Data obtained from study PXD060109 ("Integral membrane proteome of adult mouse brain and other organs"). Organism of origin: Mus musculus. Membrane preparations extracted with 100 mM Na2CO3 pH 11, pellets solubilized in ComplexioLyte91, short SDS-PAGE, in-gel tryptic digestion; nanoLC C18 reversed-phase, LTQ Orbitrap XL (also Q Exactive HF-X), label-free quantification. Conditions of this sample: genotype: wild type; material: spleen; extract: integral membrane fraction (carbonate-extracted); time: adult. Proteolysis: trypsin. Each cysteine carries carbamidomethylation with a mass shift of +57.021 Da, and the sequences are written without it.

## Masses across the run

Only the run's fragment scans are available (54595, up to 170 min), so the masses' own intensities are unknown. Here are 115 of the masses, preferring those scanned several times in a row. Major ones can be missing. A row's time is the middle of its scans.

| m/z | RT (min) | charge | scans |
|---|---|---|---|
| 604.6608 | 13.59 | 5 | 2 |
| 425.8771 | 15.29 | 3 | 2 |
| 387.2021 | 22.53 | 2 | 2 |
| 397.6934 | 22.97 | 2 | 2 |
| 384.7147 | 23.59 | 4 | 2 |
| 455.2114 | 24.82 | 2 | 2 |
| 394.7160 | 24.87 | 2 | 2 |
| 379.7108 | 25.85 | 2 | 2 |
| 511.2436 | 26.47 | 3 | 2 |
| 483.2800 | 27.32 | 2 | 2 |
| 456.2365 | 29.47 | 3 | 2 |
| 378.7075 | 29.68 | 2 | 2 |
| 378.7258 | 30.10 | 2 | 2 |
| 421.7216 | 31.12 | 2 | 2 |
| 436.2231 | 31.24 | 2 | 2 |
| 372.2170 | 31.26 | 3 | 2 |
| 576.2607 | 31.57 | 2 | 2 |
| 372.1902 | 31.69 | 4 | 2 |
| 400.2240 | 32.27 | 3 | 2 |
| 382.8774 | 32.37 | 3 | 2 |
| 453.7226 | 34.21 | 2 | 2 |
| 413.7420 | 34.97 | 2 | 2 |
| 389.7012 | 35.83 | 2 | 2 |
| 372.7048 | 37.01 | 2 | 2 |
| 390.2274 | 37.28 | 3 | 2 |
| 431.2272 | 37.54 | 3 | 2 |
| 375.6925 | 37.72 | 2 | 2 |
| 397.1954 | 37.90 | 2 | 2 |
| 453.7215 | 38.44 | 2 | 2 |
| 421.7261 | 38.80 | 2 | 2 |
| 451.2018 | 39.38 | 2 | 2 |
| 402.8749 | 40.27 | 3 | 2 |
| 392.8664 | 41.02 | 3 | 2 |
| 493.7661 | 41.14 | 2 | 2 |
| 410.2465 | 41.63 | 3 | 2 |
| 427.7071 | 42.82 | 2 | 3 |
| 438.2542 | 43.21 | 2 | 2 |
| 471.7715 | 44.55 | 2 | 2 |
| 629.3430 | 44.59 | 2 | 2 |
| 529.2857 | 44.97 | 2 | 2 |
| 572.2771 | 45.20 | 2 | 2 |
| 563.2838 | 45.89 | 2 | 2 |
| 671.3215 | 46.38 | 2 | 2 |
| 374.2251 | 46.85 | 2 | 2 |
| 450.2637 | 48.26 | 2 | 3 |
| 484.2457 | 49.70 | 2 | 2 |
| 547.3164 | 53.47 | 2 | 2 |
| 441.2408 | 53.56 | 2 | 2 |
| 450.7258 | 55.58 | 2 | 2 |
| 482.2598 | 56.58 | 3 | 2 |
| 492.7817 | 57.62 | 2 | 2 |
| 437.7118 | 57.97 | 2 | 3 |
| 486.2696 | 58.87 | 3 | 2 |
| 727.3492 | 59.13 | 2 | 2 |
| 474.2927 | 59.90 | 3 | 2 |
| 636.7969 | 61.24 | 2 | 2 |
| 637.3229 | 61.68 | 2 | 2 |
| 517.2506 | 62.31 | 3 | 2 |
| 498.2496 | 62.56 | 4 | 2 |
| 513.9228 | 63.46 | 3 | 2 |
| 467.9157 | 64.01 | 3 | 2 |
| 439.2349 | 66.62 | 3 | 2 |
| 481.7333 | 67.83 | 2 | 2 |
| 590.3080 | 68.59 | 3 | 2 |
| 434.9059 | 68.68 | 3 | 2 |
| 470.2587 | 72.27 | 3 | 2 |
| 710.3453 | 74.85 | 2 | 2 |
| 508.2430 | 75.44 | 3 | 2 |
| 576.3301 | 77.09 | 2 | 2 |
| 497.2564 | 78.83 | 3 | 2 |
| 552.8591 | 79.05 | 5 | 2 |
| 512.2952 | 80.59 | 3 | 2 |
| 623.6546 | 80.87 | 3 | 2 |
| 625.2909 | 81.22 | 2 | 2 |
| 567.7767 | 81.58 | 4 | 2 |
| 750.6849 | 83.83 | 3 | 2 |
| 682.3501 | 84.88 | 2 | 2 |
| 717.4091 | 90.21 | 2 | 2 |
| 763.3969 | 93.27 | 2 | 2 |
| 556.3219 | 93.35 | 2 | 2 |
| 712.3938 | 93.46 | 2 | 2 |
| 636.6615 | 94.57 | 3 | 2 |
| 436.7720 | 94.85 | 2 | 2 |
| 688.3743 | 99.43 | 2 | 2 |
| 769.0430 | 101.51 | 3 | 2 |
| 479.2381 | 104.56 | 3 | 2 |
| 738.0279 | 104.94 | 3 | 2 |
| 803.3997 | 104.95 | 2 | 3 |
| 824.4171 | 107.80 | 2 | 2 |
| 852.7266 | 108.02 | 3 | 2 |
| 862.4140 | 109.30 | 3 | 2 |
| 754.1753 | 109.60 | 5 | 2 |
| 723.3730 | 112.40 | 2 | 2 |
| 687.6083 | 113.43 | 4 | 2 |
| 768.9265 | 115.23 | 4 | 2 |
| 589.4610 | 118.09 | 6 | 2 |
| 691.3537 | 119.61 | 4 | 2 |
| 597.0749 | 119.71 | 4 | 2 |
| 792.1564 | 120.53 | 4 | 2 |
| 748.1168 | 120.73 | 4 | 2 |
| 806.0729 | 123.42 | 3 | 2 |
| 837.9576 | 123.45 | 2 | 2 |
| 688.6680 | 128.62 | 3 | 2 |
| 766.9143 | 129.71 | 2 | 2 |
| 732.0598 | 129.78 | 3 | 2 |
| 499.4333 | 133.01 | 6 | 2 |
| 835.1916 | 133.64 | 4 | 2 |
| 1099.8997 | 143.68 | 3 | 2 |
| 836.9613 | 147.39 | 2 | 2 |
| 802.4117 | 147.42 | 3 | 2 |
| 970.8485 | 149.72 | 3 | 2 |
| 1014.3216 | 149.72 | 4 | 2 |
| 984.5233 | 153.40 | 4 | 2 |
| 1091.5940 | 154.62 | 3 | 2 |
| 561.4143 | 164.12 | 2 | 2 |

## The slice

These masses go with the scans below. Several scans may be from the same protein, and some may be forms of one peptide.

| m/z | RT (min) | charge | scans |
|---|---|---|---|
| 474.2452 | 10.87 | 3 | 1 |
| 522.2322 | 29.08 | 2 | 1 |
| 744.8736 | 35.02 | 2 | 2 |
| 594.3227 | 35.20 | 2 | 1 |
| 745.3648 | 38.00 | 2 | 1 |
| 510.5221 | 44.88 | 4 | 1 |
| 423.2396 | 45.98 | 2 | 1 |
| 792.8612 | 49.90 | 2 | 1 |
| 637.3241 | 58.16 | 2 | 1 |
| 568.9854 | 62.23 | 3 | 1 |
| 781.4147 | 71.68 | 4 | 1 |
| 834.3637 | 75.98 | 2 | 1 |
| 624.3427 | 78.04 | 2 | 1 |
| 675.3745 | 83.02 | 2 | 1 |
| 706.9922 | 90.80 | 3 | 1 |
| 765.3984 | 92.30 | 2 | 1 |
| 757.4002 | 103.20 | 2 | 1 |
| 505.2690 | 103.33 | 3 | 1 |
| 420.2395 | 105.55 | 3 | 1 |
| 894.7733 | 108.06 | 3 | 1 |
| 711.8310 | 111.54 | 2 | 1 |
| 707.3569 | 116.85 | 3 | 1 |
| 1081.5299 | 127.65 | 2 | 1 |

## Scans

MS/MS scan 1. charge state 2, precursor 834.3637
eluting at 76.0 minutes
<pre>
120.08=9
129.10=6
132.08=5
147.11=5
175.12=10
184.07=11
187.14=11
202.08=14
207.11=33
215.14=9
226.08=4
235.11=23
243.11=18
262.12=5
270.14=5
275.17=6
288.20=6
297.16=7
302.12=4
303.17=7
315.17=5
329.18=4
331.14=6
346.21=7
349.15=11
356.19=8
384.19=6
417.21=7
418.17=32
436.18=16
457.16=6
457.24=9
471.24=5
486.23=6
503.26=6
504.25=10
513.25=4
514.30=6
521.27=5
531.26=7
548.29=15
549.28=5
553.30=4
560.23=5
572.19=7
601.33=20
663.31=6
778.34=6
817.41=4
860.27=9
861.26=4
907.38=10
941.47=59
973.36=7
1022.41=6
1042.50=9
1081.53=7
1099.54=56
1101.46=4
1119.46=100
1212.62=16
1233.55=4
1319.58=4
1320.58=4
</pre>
Best match: SFNSLPDEDDCQIK (99%)
From: Inositol 1,4,5-triphosphate receptor associated 2 (Irag2, Q60664)
Identified fragments: y9 at 1119.46; a2 at 207.11; b4-H2O at 418.17; b2 at 235.11; b4 at 436.18; y4 at 548.29; internal NS at 202.08; b3 at 349.15; internal NS-H2O at 184.07; y7 at 907.38; immonium F at 120.08; b5-H2O at 531.26; internal PDEDD at 572.19; internal NSL-H2O at 297.16; y8 at 1022.41; y5 at 663.31; y1-H2O at 129.10; y6 at 778.34; b3-H2O at 331.14; internal PDED at 457.16; internal FN at 262.12; y9^2 at 560.23; internal NSL at 315.17; y1 at 147.11; y11 M+1 at 1320.58; y11 at 1319.58

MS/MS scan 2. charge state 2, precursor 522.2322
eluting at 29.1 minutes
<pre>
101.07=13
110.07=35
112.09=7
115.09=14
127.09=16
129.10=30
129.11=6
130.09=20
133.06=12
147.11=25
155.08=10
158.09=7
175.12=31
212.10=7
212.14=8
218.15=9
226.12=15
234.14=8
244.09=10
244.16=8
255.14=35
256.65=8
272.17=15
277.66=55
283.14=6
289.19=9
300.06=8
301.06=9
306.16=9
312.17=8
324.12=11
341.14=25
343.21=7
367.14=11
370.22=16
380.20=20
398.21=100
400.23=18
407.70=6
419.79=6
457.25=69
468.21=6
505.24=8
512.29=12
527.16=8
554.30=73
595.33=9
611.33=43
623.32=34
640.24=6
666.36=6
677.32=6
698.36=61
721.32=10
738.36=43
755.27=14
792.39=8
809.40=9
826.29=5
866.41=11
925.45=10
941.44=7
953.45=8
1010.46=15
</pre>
Best match: not identified
Several fragments fit a peptide of similar m/z: RGPSPQDQSGPGGAPR (3+, m/z 521.93): y1 at 175.12; y2 at 272.17; y3 at 343.21; b4 at 398.21; y4 at 400.23; y5 at 457.25; y6 at 554.30; y7 at 611.33; b6 at 623.32; y8 at 698.36; b7 at 738.36; b8 at 866.41; y10 at 941.44; b9 at 953.45; b10 at 1010.46

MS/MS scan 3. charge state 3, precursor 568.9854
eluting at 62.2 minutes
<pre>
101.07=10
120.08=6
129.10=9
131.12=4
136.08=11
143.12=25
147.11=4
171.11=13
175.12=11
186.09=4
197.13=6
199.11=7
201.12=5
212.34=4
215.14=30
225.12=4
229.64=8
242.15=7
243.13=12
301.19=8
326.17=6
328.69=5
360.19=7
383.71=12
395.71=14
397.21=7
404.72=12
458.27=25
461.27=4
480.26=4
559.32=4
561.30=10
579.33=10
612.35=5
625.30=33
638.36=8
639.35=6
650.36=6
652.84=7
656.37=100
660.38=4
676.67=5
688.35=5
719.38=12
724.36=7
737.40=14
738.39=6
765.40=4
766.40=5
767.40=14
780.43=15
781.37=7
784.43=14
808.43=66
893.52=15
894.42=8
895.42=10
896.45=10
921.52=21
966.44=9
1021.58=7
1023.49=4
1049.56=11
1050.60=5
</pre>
Best match: RPPEVASAIQPTPVSR (99%)
From: Pro-interleukin-16 (Il16, O54824)
Identified fragments: y6 at 656.37; b8 at 808.43; internal VA-CO at 143.12; y4 at 458.27; b9 at 921.52; a9 at 893.52; a8 at 780.43; y7-NH3 at 767.40; y7 at 784.43; b7 at 737.40; b8-H2O^2 at 395.71; internal VA at 171.11; y7-H2O^2 at 383.71; b7-H2O at 719.38; b8^2 at 404.72; y1 at 175.12; b10 at 1049.56; immonium Q at 101.07; b5 at 579.33; y4^2 at 229.64; y6-H2O at 638.36; internal PEVA at 397.21; a10 at 1021.58; internal IQ at 242.15; internal PT at 199.11; b7-H2O^2 at 360.19; internal PV at 197.13; internal PEV at 326.17; b6 at 650.36; y6-NH3 at 639.35; y6^2 at 328.69; y15-NH3^2 at 766.40; y5 at 559.32; b4 at 480.26; b9^2 at 461.27

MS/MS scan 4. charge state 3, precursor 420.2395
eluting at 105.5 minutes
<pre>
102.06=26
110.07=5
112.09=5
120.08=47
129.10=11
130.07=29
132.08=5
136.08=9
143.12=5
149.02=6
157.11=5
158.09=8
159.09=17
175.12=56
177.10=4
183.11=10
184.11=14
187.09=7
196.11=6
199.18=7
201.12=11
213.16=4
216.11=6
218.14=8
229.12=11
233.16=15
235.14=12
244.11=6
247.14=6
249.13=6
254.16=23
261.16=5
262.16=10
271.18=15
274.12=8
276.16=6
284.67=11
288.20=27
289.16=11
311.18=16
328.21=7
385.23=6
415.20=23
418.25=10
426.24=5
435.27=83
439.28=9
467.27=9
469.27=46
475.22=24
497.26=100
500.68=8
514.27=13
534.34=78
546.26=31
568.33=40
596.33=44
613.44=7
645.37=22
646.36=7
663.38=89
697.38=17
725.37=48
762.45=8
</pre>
Best match: RPGWVEVFIR (99%)
From: Mitochondrial antiviral-signaling protein (Mavs, Q8VCF0)
Identified fragments: b4 at 497.26; y5 at 663.38; y3 at 435.27; y4 at 534.34; y1 at 175.12; b6 at 725.37; immonium F at 120.08; a4 at 469.27; b5 at 596.33; a5 at 568.33; y2 at 288.20; immonium E at 102.06; b2 at 254.16; internal WVE at 415.20; y5-H2O at 645.37; a6 at 697.38; immonium W at 159.09; b3 at 311.18; y2-NH3 at 271.18; internal FI-CO at 233.16; internal WVEV at 514.27; internal VE at 229.12; internal VE-CO at 201.12; y3-NH3 at 418.25; y3^2 at 218.14; y1-NH3 at 158.09; y6 at 762.45; internal GW at 244.11; internal VF at 247.14; b4^2 at 249.13; internal GW-CO at 216.11; y1-H2O at 157.11; immonium R-NH3 at 112.09; internal FI at 261.16

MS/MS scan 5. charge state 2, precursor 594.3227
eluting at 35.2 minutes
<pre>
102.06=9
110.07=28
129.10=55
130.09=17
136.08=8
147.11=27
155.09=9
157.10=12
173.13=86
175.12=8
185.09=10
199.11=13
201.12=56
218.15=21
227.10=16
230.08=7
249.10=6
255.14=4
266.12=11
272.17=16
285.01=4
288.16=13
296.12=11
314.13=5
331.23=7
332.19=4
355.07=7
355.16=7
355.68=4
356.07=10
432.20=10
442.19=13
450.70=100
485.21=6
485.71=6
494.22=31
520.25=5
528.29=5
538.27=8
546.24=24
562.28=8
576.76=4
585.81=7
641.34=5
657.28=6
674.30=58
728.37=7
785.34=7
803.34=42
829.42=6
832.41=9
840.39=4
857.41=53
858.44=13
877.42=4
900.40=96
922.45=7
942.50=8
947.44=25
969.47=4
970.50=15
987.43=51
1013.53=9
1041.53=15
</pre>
Best match: RQELNSEIAK (99%)
From: Exostosin-like 3 (Extl3, Q9WVL6)
Identified fragments: y2-NH3 at 201.12; y1-H2O at 129.10; b7 at 857.41; y1 at 147.11; y2 at 218.15; y1-NH3 at 130.09; b9 at 1041.53; b8 at 970.50; immonium E at 102.06; y9-H2O at 1013.53; a8 at 942.50; b6 at 728.37; y3 at 331.23; parent-NH3^2 at 585.81; a7 at 829.42; b5 at 641.34; b6-H2O^2 at 355.68; b7-NH3 at 840.39

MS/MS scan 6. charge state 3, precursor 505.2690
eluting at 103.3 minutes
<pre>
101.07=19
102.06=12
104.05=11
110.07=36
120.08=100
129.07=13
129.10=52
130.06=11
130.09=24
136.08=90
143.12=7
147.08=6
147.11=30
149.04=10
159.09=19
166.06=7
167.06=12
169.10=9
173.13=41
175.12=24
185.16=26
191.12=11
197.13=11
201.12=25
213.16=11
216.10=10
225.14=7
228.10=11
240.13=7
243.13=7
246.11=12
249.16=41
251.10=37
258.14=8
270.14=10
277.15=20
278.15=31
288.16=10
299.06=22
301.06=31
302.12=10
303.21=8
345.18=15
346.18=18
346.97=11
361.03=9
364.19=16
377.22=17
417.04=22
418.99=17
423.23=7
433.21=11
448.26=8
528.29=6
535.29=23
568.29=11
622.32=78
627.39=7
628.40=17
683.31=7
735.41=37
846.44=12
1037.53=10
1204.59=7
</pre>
Best match: LYSISSQLSSAVMK (99%)
From: Pro-interleukin-16 (Il16, O54824)
Identified fragments: immonium Y at 136.08; y6 at 622.32; y1-H2O at 129.10; a2 at 249.16; y7 at 735.41; y2 at 278.15; y1 at 147.11; y1-NH3 at 130.09; y5 at 535.29; b2 at 277.15; immonium Q at 101.07; b3-H2O at 346.18; y3 at 377.22; b3 at 364.19; internal SSAV at 345.18; internal SSA at 246.11; y8-NH3 at 846.44; internal SSA-H2O at 228.10; immonium M at 104.05; y10 at 1037.53; internal SIS at 288.16; internal SIS-H2O at 270.14; y4 at 448.26; internal SAV at 258.14; y8-H2O^2 at 423.23; internal SAV-H2O at 240.13

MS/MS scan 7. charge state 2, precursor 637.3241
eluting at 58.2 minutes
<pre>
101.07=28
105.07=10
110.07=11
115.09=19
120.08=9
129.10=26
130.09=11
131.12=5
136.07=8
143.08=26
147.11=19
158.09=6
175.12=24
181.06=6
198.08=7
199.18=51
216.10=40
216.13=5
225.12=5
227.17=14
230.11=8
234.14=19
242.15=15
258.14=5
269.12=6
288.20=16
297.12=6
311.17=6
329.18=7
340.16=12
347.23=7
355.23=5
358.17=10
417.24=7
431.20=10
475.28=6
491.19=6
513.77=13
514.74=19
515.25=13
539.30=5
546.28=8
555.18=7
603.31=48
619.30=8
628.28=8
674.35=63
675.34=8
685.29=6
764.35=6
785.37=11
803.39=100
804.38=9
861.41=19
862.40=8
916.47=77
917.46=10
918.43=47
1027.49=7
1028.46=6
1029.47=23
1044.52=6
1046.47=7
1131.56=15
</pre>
Best match: AASQLEAGEELR (99%)
From: Inositol 1,4,5-triphosphate receptor associated 2 (Irag2, Q60664)
Identified fragments: y7 at 803.39; y8 at 916.47; y6 at 674.35; y5 at 603.31; internal SQ at 216.10; immonium Q at 101.07; b2 at 143.08; y1 at 175.12; a2 at 115.09; y2 at 288.20; internal QL at 242.15; y10 at 1131.56; y9-H2O^2 at 513.77; b4-H2O at 340.16; b4 at 358.17; y4 at 546.28; b3 at 230.11; y3 at 417.24; y9 at 1044.52; y1-NH3 at 158.09
Further peaks fit a co-eluting peptide: ILQGPCEQISK (2+, m/z 636.83): y1 at 147.11; b2 at 227.17; y2 at 234.14; y3 at 347.23; b3 at 355.23; y7 at 861.41; y8 at 918.43

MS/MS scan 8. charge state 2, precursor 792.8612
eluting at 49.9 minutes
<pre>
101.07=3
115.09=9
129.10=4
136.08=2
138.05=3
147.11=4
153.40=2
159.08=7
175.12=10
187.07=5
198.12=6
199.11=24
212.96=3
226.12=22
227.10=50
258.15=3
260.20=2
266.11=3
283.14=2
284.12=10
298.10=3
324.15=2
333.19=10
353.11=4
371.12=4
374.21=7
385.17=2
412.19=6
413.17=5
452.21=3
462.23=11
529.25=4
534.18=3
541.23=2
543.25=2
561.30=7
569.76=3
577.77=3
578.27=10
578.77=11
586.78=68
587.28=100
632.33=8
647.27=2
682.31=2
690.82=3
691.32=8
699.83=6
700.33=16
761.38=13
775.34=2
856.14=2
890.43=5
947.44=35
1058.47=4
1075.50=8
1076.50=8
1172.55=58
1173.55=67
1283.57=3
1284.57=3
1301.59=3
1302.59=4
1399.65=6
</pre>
Best match: DAPEPQGEEAVEGTR (99%)
From: a variant or close relative of Inositol 1,4,5-triphosphate receptor associated 2 (Irag2, Q60664)
Identified fragments: y11^2 at 586.78; y11 M+1 at 1173.55; y11 at 1172.55; internal PE at 227.10; y9 at 947.44; internal PE-CO at 199.11; internal PQ at 226.12; y7 at 761.38; y4 at 462.23; y1 at 175.12; y3 at 333.19; b3 at 284.12; y10 M+1 at 1076.50; y6 at 632.33; y10 at 1075.50; a2 at 159.08; y5 at 561.30; y13^2 at 699.83; internal PQ-CO at 198.12; b4 at 413.17; y8 at 890.43; b2 at 187.07; y10-NH3 at 1058.47; y10-H2O^2 at 529.25; y13-H2O^2 at 690.82; y12-NH3 at 1284.57; immonium Q at 101.07; internal PEPQ at 452.21; b3-H2O at 266.11; y12 at 1301.59; y11-H2O^2 at 577.77; internal PQG at 283.14; internal PEP at 324.15; a4 at 385.17

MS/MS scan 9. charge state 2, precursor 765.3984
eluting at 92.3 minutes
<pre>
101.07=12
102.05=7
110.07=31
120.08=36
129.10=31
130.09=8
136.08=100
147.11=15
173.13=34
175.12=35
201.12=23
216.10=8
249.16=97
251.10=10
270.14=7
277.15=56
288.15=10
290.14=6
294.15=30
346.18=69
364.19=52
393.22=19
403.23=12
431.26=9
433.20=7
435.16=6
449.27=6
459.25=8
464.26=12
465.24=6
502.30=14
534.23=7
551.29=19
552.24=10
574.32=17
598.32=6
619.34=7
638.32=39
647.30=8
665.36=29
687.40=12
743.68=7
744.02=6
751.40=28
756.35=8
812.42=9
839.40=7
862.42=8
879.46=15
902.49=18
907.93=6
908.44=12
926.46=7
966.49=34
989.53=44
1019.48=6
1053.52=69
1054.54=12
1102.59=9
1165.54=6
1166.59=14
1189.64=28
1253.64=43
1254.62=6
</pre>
Relative to scan 6, this peptide measures about 16.00 Da heavier. Shared peaks include that scan's b2, b3 and y1. Shifted by that mass: scan 6's y2 to 294.15, y3 to 393.22, y4 to 464.26, y5 to 551.29, y6 to 638.32.
Best match: LYSISSQLSSAVM[Oxidation]K (99%)
From: Pro-interleukin-16 (Il16, O54824)
Identified fragments: immonium Y at 136.08; a2 at 249.16; y10 at 1053.52; b3-H2O at 346.18; b2 at 277.15; b3 at 364.19; y10-CH4SO at 989.53; y12 at 1253.64; y6 at 638.32; internal SI-CO at 173.13; y9 at 966.49; y1-H2O at 129.10; y2 at 294.15; y7 at 751.40; y12-CH4SO at 1189.64; internal SI at 201.12; y5 at 551.29; y3 at 393.22; y9-CH4SO at 902.49; y6-CH4SO at 574.32; y8 at 879.46; y1 at 147.11; y7-CH4SO at 687.40; immonium Q at 101.07; y4 at 464.26; internal YS at 251.10; y1-NH3 at 130.09
Further peaks fit a co-eluting peptide: EGEHVIDQGDDGDNFYVIDR (3+, m/z 765.01): y1 at 175.12; y3 at 403.23; y4 at 502.30; b5 at 552.24; y5 at 665.36

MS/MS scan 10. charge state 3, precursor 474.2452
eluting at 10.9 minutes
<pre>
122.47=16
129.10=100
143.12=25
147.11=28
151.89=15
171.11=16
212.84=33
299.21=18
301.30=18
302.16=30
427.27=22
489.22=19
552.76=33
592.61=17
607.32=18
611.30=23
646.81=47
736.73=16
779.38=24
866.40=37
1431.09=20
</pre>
Best match: KAVQQSGDKNMSK (99%)
From: UPF0729 protein C18orf32 homolog (Q91WE4)
Identified fragments: y1-H2O at 129.10; y12^2 at 646.81; y8 at 866.40; y10-H2O^2 at 552.76; y1 at 147.11; internal AV-CO at 143.12; y7 at 779.38; y11^2 at 611.30; b4 at 427.27; y9-NH3^2 at 489.22; b3 at 299.21; y5 at 607.32; internal AV at 171.11

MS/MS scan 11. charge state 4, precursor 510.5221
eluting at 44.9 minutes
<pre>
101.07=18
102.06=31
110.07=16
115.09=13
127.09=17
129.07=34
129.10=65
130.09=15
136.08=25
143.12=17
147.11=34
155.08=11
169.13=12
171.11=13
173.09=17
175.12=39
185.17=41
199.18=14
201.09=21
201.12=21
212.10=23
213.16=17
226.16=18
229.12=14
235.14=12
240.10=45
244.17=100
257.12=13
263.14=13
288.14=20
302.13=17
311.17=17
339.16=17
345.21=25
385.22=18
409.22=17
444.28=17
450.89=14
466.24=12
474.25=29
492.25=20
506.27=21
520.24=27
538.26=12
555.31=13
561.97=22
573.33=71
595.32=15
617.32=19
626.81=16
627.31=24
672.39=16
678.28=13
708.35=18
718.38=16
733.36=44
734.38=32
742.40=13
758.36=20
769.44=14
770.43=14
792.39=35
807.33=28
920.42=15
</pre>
Best match: QQVAEAEKKEEPVEVTPK (99%)
From: Surfeit locus protein 6 (Surf6, P70279)
Identified fragments: y2 at 244.17; y5 at 573.33; y1-H2O at 129.10; b2-NH3 at 240.10; y1 at 147.11; immonium E at 102.06; y3 at 345.21; b6 at 627.31; y15^3 at 561.97; parent-NH3^4 at 506.27; y7^2 at 385.22; y2-H2O at 226.16; a1 at 101.07; b4-H2O at 409.22; y4 at 444.28; b3-NH3 at 339.16; y6 at 672.39; b11-H2O^2 at 626.81; y1-NH3 at 130.09; y7 at 769.44; b2 at 257.12; y5-H2O at 555.31; y13^2 at 742.40; b5-H2O at 538.26

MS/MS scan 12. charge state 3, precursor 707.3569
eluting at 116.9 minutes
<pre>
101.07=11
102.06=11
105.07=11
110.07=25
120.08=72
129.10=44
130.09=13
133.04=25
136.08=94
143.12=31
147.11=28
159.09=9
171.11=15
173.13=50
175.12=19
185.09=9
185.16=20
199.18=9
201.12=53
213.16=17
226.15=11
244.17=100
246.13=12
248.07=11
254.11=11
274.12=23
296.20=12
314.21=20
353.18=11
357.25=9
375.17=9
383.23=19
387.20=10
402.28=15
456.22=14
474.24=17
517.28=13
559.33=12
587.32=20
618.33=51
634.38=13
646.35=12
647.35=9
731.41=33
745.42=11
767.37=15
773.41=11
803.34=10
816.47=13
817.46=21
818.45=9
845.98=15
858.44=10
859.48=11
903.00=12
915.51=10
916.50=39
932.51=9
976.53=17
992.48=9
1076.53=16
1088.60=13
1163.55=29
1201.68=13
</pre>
Best match: SLLCLPSSVSCGQITCIPK (99%)
From: Pro-interleukin-16 (Il16, O54824)
Identified fragments: y2 at 244.17; b2 at 201.12; y5 at 618.33; a2 at 173.13; y1-H2O at 129.10; y8 at 916.50; y6 at 731.41; y10 at 1163.55; y1 at 147.11; immonium C(cam) at 133.04; internal LC at 274.12; b3 at 314.21; b5 at 587.32; b4 at 474.24; y9 at 1076.53; y14^2 at 767.37; b4-H2O at 456.22; y1-NH3 at 130.09; y4 at 517.28; b3-H2O at 296.20; internal LC-CO at 246.13; a5 at 559.33; y2-H2O at 226.15; y7 at 859.48; immonium Q at 101.07; internal SC at 248.07; b8 at 858.44; internal LLC at 387.20; internal PS at 185.09; internal ITC at 375.17; y3 at 357.25

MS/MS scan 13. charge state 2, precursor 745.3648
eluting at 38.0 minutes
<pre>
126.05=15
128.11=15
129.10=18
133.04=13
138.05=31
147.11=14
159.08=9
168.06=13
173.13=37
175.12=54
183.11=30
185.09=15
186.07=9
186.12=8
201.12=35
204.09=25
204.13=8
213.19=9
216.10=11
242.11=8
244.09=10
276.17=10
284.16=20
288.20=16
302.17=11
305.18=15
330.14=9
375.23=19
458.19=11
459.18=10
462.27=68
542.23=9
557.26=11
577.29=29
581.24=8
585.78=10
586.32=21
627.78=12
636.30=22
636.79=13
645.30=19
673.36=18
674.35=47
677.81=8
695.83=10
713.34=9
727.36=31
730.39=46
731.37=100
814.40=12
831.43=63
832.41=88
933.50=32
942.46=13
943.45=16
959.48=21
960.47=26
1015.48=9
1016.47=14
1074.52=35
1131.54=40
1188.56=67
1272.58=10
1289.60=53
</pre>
Best match: VTTGGNQTGPN[Deamidated]SSIR (98%)
From: Mitochondrial antiviral-signaling protein (Mavs, Q8VCF0)
Identified fragments: y7 at 731.37; y8 at 832.41; y4 at 462.27; y12 at 1188.56; y1 at 175.12; y13 at 1289.60; y6 at 674.35; y11 at 1131.54; a2 at 173.13; y10 at 1074.52; b2 at 201.12; b2-H2O at 183.11; y5 at 577.29; y9 at 960.47; y13-H2O^2 at 636.30; b3-H2O at 284.16; y13^2 at 645.30; y3 at 375.23; y2 at 288.20; y9-NH3 at 943.45; y13-NH3^2 at 636.79; y9-H2O at 942.46; y8-H2O at 814.40; internal TGG at 216.10; y11-H2O^2 at 557.26; b3 at 302.17; y13-NH3 at 1272.58; y12-H2O^2 at 585.78; y14^2 at 695.83; internal TG at 159.08; internal TGGN at 330.14

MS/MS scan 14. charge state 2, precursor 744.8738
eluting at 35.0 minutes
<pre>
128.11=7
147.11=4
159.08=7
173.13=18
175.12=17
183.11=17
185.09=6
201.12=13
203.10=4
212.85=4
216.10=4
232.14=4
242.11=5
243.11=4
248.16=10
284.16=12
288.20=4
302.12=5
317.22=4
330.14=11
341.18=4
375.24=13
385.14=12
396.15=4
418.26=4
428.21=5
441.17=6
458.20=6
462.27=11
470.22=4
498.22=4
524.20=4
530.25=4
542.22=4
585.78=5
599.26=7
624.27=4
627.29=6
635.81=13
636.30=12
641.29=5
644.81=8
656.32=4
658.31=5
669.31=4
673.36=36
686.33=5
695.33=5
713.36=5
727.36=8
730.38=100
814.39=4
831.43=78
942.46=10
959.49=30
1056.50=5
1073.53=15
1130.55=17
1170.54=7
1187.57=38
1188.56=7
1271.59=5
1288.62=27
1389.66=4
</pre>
Relative to scan 13, the neutral mass is about 0.98 Da lighter. Recurring here: that scan's b2, y1, y2, y3 and y4. Moved by the same mass: that scan's y6 to 673.36, y7 to 730.38, y8 to 831.43, y9 to 959.49, y10 to 1073.53.
Best match: VTTGGNQTGPNSSIR (99%)
From: Mitochondrial antiviral-signaling protein (Mavs, Q8VCF0)
Identified fragments: y7 at 730.38; y8 at 831.43; y12 at 1187.57; y6 at 673.36; y9 at 959.49; y13 at 1288.62; a2 at 173.13; y11 at 1130.55; b2-H2O at 183.11; y1 at 175.12; y10 at 1073.53; b2 at 201.12; y3 at 375.24; y13-H2O^2 at 635.81; b3-H2O at 284.16; y13-NH3^2 at 636.30; y4 at 462.27; internal TGGN at 330.14; y9-NH3 at 942.46; y13^2 at 644.81; y12-NH3 at 1170.54; internal TG at 159.08; internal TT-H2O at 185.09; y13-NH3 at 1271.59; b7-NH3 at 641.29; y7-NH3 at 713.36; b7 at 658.31; y14-H2O^2 at 686.33; y12-NH3^2 at 585.78; y14^2 at 695.33; y10-NH3 at 1056.50; internal TT at 203.10; y14 at 1389.66; internal NQ at 243.11; b4-H2O at 341.18; b6 at 530.25; internal TGG at 216.10; y8-NH3 at 814.39; y2 at 288.20

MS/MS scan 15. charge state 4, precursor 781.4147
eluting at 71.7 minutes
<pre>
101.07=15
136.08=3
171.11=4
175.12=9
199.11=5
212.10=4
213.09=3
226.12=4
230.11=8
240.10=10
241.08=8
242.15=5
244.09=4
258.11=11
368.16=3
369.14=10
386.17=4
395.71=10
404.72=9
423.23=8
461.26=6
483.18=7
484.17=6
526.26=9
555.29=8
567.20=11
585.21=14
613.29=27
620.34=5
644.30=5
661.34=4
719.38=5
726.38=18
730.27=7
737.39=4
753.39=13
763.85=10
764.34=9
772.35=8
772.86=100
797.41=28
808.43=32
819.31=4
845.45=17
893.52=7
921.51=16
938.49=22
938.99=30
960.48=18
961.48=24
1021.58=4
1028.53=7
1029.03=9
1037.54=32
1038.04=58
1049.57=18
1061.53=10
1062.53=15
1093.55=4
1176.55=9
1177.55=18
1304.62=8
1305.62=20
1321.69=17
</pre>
Against scan 3, the neutral mass is about 1417.70 Da heavier. Recurring here: scan 3's b7, b8, b8^2, b9, b9^2, b10 and y1. Moved by the same mass, divided by the ion's charge: that scan's y4^2 to 938.49 (y18^2 here), y6^2 to 1037.54 (y20^2 here).
Best match: RPPEVASAIQPTPVSRDPPGPQPQASSSIR (90%)
From: Pro-interleukin-16 (Il16, O54824)
Identified fragments: y20^2 M+1 at 1038.04; b8 at 808.43; y20^2 at 1037.54; y18^2 M+1 at 938.99; y18^2 at 938.49; b10 at 1049.57; y8 at 845.45; y13 at 1321.69; b9 at 921.51; immonium Q at 101.07; b8-H2O^2 at 395.71; y20-NH3^2 at 1029.03; b8^2 at 404.72; y1 at 175.12; internal ASA at 230.11; y11-H2O^2 at 555.29; y8^2 at 423.23; a9 at 893.52; y20-H2O^2 at 1028.53; b9^2 at 461.26; b7-H2O at 719.38; y6 at 620.34; internal ASA-H2O at 212.10; b7 at 737.39; y13^2 at 661.34; a10 at 1021.58
Further peaks fit a co-eluting peptide: QEQDTYALSSYTR (2+, m/z 781.36): b2 at 258.11; b3 at 386.17; y4 at 526.26; y5 at 613.29; y6 at 726.38; y7 at 797.41; y8 at 960.48; y9 at 1061.53; y10 at 1176.55

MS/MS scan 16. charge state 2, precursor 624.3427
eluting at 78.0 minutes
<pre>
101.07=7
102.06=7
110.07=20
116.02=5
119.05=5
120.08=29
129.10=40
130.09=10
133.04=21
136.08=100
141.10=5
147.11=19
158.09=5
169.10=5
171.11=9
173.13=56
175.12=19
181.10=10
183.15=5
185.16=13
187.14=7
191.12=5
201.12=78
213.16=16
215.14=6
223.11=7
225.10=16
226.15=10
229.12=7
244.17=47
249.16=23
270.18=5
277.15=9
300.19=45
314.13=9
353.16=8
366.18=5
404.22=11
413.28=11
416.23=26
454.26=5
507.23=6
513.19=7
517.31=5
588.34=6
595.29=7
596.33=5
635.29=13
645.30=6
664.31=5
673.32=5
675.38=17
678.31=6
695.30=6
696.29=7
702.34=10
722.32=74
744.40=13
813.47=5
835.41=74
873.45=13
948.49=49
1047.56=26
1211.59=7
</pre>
Best match: SIVLLSQCTAR (99%)
From: Inositol 1,4,5-triphosphate receptor associated 2 (Irag2, Q60664)
Identified fragments: b2 at 201.12; y7 at 835.41; y6 at 722.32; a2 at 173.13; y8 at 948.49; b3 at 300.19; y9 at 1047.56; immonium C(cam) at 133.04; y1 at 175.12; internal IV at 213.16; y5 at 635.29; internal IV-CO at 185.16; b4 at 413.28; immonium Q at 101.07; y4 at 507.23; y1-NH3 at 158.09

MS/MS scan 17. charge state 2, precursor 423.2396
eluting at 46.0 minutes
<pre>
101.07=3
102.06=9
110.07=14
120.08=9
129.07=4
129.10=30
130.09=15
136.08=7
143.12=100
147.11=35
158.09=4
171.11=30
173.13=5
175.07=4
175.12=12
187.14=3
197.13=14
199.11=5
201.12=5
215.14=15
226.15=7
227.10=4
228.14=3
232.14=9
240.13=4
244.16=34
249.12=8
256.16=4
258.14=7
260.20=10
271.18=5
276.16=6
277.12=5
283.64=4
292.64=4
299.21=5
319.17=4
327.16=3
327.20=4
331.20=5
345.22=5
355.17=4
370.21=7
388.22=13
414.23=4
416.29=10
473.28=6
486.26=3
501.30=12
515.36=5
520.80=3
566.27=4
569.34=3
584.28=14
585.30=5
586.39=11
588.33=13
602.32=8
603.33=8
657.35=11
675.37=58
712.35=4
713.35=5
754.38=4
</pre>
Best match: GLSSLGSPK (99%)
From: Surfeit locus protein 6 (Surf6, P70279)
Identified fragments: a2 at 143.12; y7 at 675.37; y1 at 147.11; y2 at 244.16; y1-H2O at 129.10; b2 at 171.11; y1-NH3 at 130.09; y4 at 388.22; y6 at 588.33; y5 at 501.30; y7-H2O at 657.35; y4-H2O at 370.21; b3 at 258.14; y2-H2O at 226.15; y3 at 331.20; internal LS at 201.12; internal LS-CO at 173.13; b3-H2O at 240.13; parent-H2O^2 at 414.23; internal SS at 175.07; b4-H2O at 327.16

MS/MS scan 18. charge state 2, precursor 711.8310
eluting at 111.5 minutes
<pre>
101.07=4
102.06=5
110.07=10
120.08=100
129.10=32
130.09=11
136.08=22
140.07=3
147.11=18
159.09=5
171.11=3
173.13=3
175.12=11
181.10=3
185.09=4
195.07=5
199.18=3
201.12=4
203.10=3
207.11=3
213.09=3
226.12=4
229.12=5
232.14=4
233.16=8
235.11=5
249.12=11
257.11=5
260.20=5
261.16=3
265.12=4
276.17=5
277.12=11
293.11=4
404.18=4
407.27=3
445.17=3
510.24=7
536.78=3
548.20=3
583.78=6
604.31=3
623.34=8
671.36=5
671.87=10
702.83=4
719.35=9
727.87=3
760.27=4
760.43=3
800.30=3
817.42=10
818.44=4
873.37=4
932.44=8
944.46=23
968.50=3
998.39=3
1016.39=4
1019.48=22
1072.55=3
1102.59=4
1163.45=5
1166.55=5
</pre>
Best match: [Formyl]-DLFSDGHSEFLK (85%); alternatively anything else (15%)
From: Protein disulfide-isomerase A3 (Pdia3, P27773)
Identified fragments: immonium F at 120.08; y1-H2O at 129.10; y9 at 1019.48; y1 at 147.11; internal EF at 277.12; y1-NH3 at 130.09; internal EF-CO at 249.12; immonium H at 110.07; y7 at 817.42; internal LF-CO at 233.16; y8 at 932.44; y5 at 623.34; y9^2 at 510.24; y10^2 at 583.78; b10 at 1163.45; y10 at 1166.55; immonium E at 102.06; internal FS at 235.11; b2 at 257.11; y2 at 260.20; a2 at 229.12; b3 at 404.18; b9 at 1016.39; parent-H2O^2 at 702.83; y3 at 407.27; internal FS-CO at 207.11; internal LF at 261.16

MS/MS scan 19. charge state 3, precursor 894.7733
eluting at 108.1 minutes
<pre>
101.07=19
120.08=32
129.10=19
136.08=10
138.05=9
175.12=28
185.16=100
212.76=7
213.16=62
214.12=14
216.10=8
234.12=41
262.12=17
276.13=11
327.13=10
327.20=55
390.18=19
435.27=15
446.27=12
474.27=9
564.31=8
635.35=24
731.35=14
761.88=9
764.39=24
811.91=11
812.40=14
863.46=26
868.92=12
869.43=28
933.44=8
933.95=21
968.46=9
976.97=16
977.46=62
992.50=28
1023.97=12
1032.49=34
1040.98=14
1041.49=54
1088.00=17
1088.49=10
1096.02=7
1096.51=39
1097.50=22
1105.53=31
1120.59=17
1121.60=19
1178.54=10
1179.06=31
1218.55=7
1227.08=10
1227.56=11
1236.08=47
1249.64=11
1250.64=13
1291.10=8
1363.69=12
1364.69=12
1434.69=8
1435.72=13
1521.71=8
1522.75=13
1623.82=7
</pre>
Best match: LVNFQQSENTSANEKEVEAEFLR (99%)
From: Inositol 1,4,5-triphosphate receptor associated 2 (Irag2, Q60664)
Identified fragments: a2 at 185.16; b2 at 213.16; b3 at 327.20; internal NF-CO at 234.12; y19-NH3^2 at 1096.51; y18-NH3^2 at 1032.49; immonium F at 120.08; y8 at 992.50; y1 at 175.12; y7 at 863.46; y5 at 635.35; y6 at 764.39; immonium Q at 101.07; internal NFQ at 390.18; y9 M+1 at 1121.60; internal NF at 262.12; y9 at 1120.59; y17^2 at 976.97; y3 at 435.27; y18^2 at 1040.98; internal VN at 214.12; y10 M+1 at 1250.64; y15^2 at 868.92; y11 M+1 at 1364.69; y11 at 1363.69; a4 at 446.27; y10 at 1249.64; internal FQ at 276.13; y14^2 at 811.91; y20^2 at 1178.54; y21-NH3^2 at 1227.08; y17-NH3^2 at 968.46; b4 at 474.27; y16^2 at 933.44; y4 at 564.31; internal QS at 216.10; y19-H2O^2 at 1096.02

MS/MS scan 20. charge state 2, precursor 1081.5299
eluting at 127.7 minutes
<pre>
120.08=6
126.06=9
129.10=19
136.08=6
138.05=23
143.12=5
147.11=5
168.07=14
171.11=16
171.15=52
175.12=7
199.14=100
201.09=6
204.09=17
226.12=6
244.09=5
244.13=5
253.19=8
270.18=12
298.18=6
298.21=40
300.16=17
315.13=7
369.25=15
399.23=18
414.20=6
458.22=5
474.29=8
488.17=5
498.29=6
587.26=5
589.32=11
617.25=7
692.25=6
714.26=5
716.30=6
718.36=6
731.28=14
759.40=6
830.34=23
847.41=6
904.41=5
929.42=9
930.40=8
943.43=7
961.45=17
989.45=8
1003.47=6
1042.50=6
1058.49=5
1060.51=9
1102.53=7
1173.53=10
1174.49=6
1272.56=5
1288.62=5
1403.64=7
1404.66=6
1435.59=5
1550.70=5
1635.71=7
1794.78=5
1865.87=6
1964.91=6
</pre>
Best match: VVVAENFDDIVNEEDKDVL (99%)
From: Protein disulfide-isomerase A3 (Pdia3, P27773)
Identified fragments: b2 at 199.14; a2 at 171.15; b3 at 298.21; internal VVAE at 399.23; y8 at 961.45; internal VAE at 300.16; internal VA at 171.11; b4 at 369.25; internal VVA at 270.18; y5 at 589.32; y9 at 1060.51; y4 at 474.29; b9 at 989.45; b10 at 1102.53; internal AEN at 315.13; y12 at 1403.64; y8-H2O at 943.43; internal AE at 201.09; y6 at 718.36; immonium F at 120.08; b7 at 759.40; y7 at 847.41; y9-H2O at 1042.50; internal VAEN at 414.20; b5 at 498.29; y11 at 1288.62; internal DK at 244.13; internal EN at 244.09; y13 at 1550.70; internal VA-CO at 143.12; internal DKDV at 458.22

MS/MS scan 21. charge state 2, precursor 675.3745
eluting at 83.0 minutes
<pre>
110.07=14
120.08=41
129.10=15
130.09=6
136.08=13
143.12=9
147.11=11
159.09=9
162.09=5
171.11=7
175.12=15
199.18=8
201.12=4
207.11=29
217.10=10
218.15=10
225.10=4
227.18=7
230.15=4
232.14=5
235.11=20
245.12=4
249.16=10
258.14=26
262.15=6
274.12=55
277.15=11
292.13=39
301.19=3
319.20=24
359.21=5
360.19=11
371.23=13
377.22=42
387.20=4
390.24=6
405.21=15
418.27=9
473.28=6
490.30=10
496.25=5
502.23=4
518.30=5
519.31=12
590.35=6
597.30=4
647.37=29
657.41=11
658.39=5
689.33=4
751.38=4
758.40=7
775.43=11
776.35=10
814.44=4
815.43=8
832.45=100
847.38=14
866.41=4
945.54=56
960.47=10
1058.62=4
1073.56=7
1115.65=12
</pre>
Best match: FSGLLGQGATVTAK (99%)
From: Pro-interleukin-16 (Il16, O54824)
Identified fragments: y9 at 832.45; y10 at 945.54; b3-H2O at 274.12; a4 at 377.22; immonium F at 120.08; b3 at 292.13; y7 at 647.37; a2 at 207.11; internal SGL at 258.14; y3 at 319.20; b2 at 235.11; b4 at 405.21; y1-H2O at 129.10; internal SGLL at 371.23; y5 at 519.31; y12 at 1115.65; y1 at 147.11; y8 at 775.43; b2-H2O at 217.10; y2 at 218.15; a5 at 490.30; y4 at 418.27; internal GL-CO at 143.12; y9-NH3 at 815.43; internal LL-CO at 199.18; internal GL at 171.11; y8-NH3 at 758.40; internal LL at 227.18; y1-NH3 at 130.09; y6 at 590.35; b5 at 518.30; b4-H2O at 387.20; y2-NH3 at 201.12; y11 at 1058.62; y9-H2O at 814.44

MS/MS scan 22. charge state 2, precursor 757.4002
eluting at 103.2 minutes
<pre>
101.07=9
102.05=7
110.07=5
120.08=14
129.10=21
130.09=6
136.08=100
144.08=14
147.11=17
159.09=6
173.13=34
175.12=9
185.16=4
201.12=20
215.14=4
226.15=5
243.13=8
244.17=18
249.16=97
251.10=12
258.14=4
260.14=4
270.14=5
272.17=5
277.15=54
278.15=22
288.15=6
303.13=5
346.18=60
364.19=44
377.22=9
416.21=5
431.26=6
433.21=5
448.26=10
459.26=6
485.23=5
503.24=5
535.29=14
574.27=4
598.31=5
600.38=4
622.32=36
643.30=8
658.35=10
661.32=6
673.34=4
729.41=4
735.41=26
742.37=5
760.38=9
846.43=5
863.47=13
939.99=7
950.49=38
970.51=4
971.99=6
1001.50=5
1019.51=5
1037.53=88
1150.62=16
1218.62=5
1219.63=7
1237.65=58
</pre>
Same neutral mass as scan 6, at another charge and at about the same time. Shared peaks include scan 6's y1, y2, y3, y4, y5, y6, y7 and y10.
Best match: LYSISSQLSSAVMK (99%)
From: Pro-interleukin-16 (Il16, O54824)
Identified fragments: immonium Y at 136.08; a2 at 249.16; y10 at 1037.53; b3-H2O at 346.18; y12 at 1237.65; b2 at 277.15; b3 at 364.19; y9 at 950.49; y6 at 622.32; internal SI-CO at 173.13; y7 at 735.41; y2 at 278.15; y1-H2O at 129.10; internal SI at 201.12; y1 at 147.11; y11 at 1150.62; y5 at 535.29; y8 at 863.47; internal YS at 251.10; y4 at 448.26; immonium Q at 101.07; y3 at 377.22; b12-NH3 at 1219.63; b4-H2O at 459.26; y1-NH3 at 130.09; internal SIS at 288.15; internal SSQ at 303.13; internal SIS-H2O at 270.14; y10-H2O at 1019.51; y8-NH3 at 846.43; b12-H2O at 1218.62; y2-H2O at 260.14; internal SAV at 258.14

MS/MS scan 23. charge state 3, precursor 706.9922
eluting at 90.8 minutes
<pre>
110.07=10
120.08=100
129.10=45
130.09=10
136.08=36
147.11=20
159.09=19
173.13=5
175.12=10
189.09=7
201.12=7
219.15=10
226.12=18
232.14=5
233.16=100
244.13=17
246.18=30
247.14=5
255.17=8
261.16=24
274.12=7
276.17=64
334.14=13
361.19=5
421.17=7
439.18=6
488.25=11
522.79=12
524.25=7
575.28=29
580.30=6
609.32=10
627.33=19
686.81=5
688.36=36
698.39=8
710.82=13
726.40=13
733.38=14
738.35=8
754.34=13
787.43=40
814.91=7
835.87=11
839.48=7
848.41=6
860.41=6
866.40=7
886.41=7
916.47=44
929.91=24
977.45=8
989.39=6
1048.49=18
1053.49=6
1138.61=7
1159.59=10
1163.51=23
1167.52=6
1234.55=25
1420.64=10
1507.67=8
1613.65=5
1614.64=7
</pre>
Best match: FISTYSWADAEDERSDVK (99%)
From: Inositol 1,4,5-triphosphate receptor associated 2 (Irag2, Q60664)
Identified fragments: immonium F at 120.08; a2 at 233.16; y1-H2O at 129.10; immonium Y at 136.08; y2 at 246.18; y11 at 1234.55; y16^2 at 929.91; b2 at 261.16; y10 at 1163.51; y1 at 147.11; immonium W at 159.09; y9 at 1048.49; y6 at 733.38; y13^2 at 754.34; y12^2 at 710.82; y14^2 at 835.87; y12 at 1420.64; y1-NH3 at 130.09; y8 at 977.45; y13 at 1507.67; internal SW at 274.12; internal ST at 189.09; internal IS at 201.12; y7 at 848.41; internal STYS at 439.18; internal IS-CO at 173.13

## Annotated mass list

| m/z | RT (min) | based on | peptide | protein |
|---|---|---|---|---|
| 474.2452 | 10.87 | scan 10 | KAVQQSGDKNMSK | UPF0729 protein C18orf32 homolog (Q91WE4) |
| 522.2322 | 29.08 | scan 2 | no label | - |
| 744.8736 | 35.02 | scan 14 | VTTGGNQTGPNSSIR | Mavs |
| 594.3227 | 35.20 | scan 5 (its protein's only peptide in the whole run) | RQELNSEIAK | Extl3 (rests on one peptide) |
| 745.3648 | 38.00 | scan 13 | VTTGGNQTGPN[Deamidated]SSIR | Mavs |
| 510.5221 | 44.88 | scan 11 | QQVAEAEKKEEPVEVTPK | Surf6 |
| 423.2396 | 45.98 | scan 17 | GLSSLGSPK | Surf6 |
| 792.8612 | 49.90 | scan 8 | DAPEPQGEEAVEGTR | a variant or close relative of Irag2 |
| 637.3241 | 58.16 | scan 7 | AASQLEAGEELR | Irag2 |
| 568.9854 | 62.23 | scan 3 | RPPEVASAIQPTPVSR | Il16 |
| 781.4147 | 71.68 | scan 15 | RPPEVASAIQPTPVSRDPPGPQPQASSSIR | Il16 |
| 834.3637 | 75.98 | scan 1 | SFNSLPDEDDCQIK | Irag2 |
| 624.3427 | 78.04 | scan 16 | SIVLLSQCTAR | Irag2 |
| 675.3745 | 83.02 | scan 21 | FSGLLGQGATVTAK | Il16 |
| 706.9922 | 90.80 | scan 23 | FISTYSWADAEDERSDVK | Irag2 |
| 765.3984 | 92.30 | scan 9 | LYSISSQLSSAVM[Oxidation]K | Il16 |
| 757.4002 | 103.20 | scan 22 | LYSISSQLSSAVMK | Il16 |
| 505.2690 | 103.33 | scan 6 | LYSISSQLSSAVMK | Il16 |
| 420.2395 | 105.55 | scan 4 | RPGWVEVFIR | Mavs |
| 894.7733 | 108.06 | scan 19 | LVNFQQSENTSANEKEVEAEFLR | Irag2 |
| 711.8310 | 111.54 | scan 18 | [Formyl]-DLFSDGHSEFLK | Pdia3 |
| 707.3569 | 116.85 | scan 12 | SLLCLPSSVSCGQITCIPK | Il16 |
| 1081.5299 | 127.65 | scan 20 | VVVAENFDDIVNEEDKDVL | Pdia3 |

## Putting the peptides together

- Scans 1, 7, 8, 16, 19 and 23: 6 peptides of Inositol 1,4,5-triphosphate receptor associated 2 (Irag2, Q60664) or of its close relatives.
- Scans 3, 6, 9, 12, 15, 21 and 22: 5 peptides of Pro-interleukin-16 (Il16, O54824). These scans cover residues 805-834, 877-890 and 980-1012 of its 1322 residues.
- Scans 4, 13 and 14: 2 peptides of Mitochondrial antiviral-signaling protein (Mavs, Q8VCF0). These scans cover residues 65-74 and 372-386 of its 503 residues.
- Scans 11 and 17: 2 peptides of Surfeit locus protein 6 (Surf6, P70279). These scans cover residues 91-99 and 164-181 of its 355 residues.
- Scans 18 and 20: 2 peptides of Protein disulfide-isomerase A3 (Pdia3, P27773). These scans cover residues 162-173 and 380-398 of its 505 residues.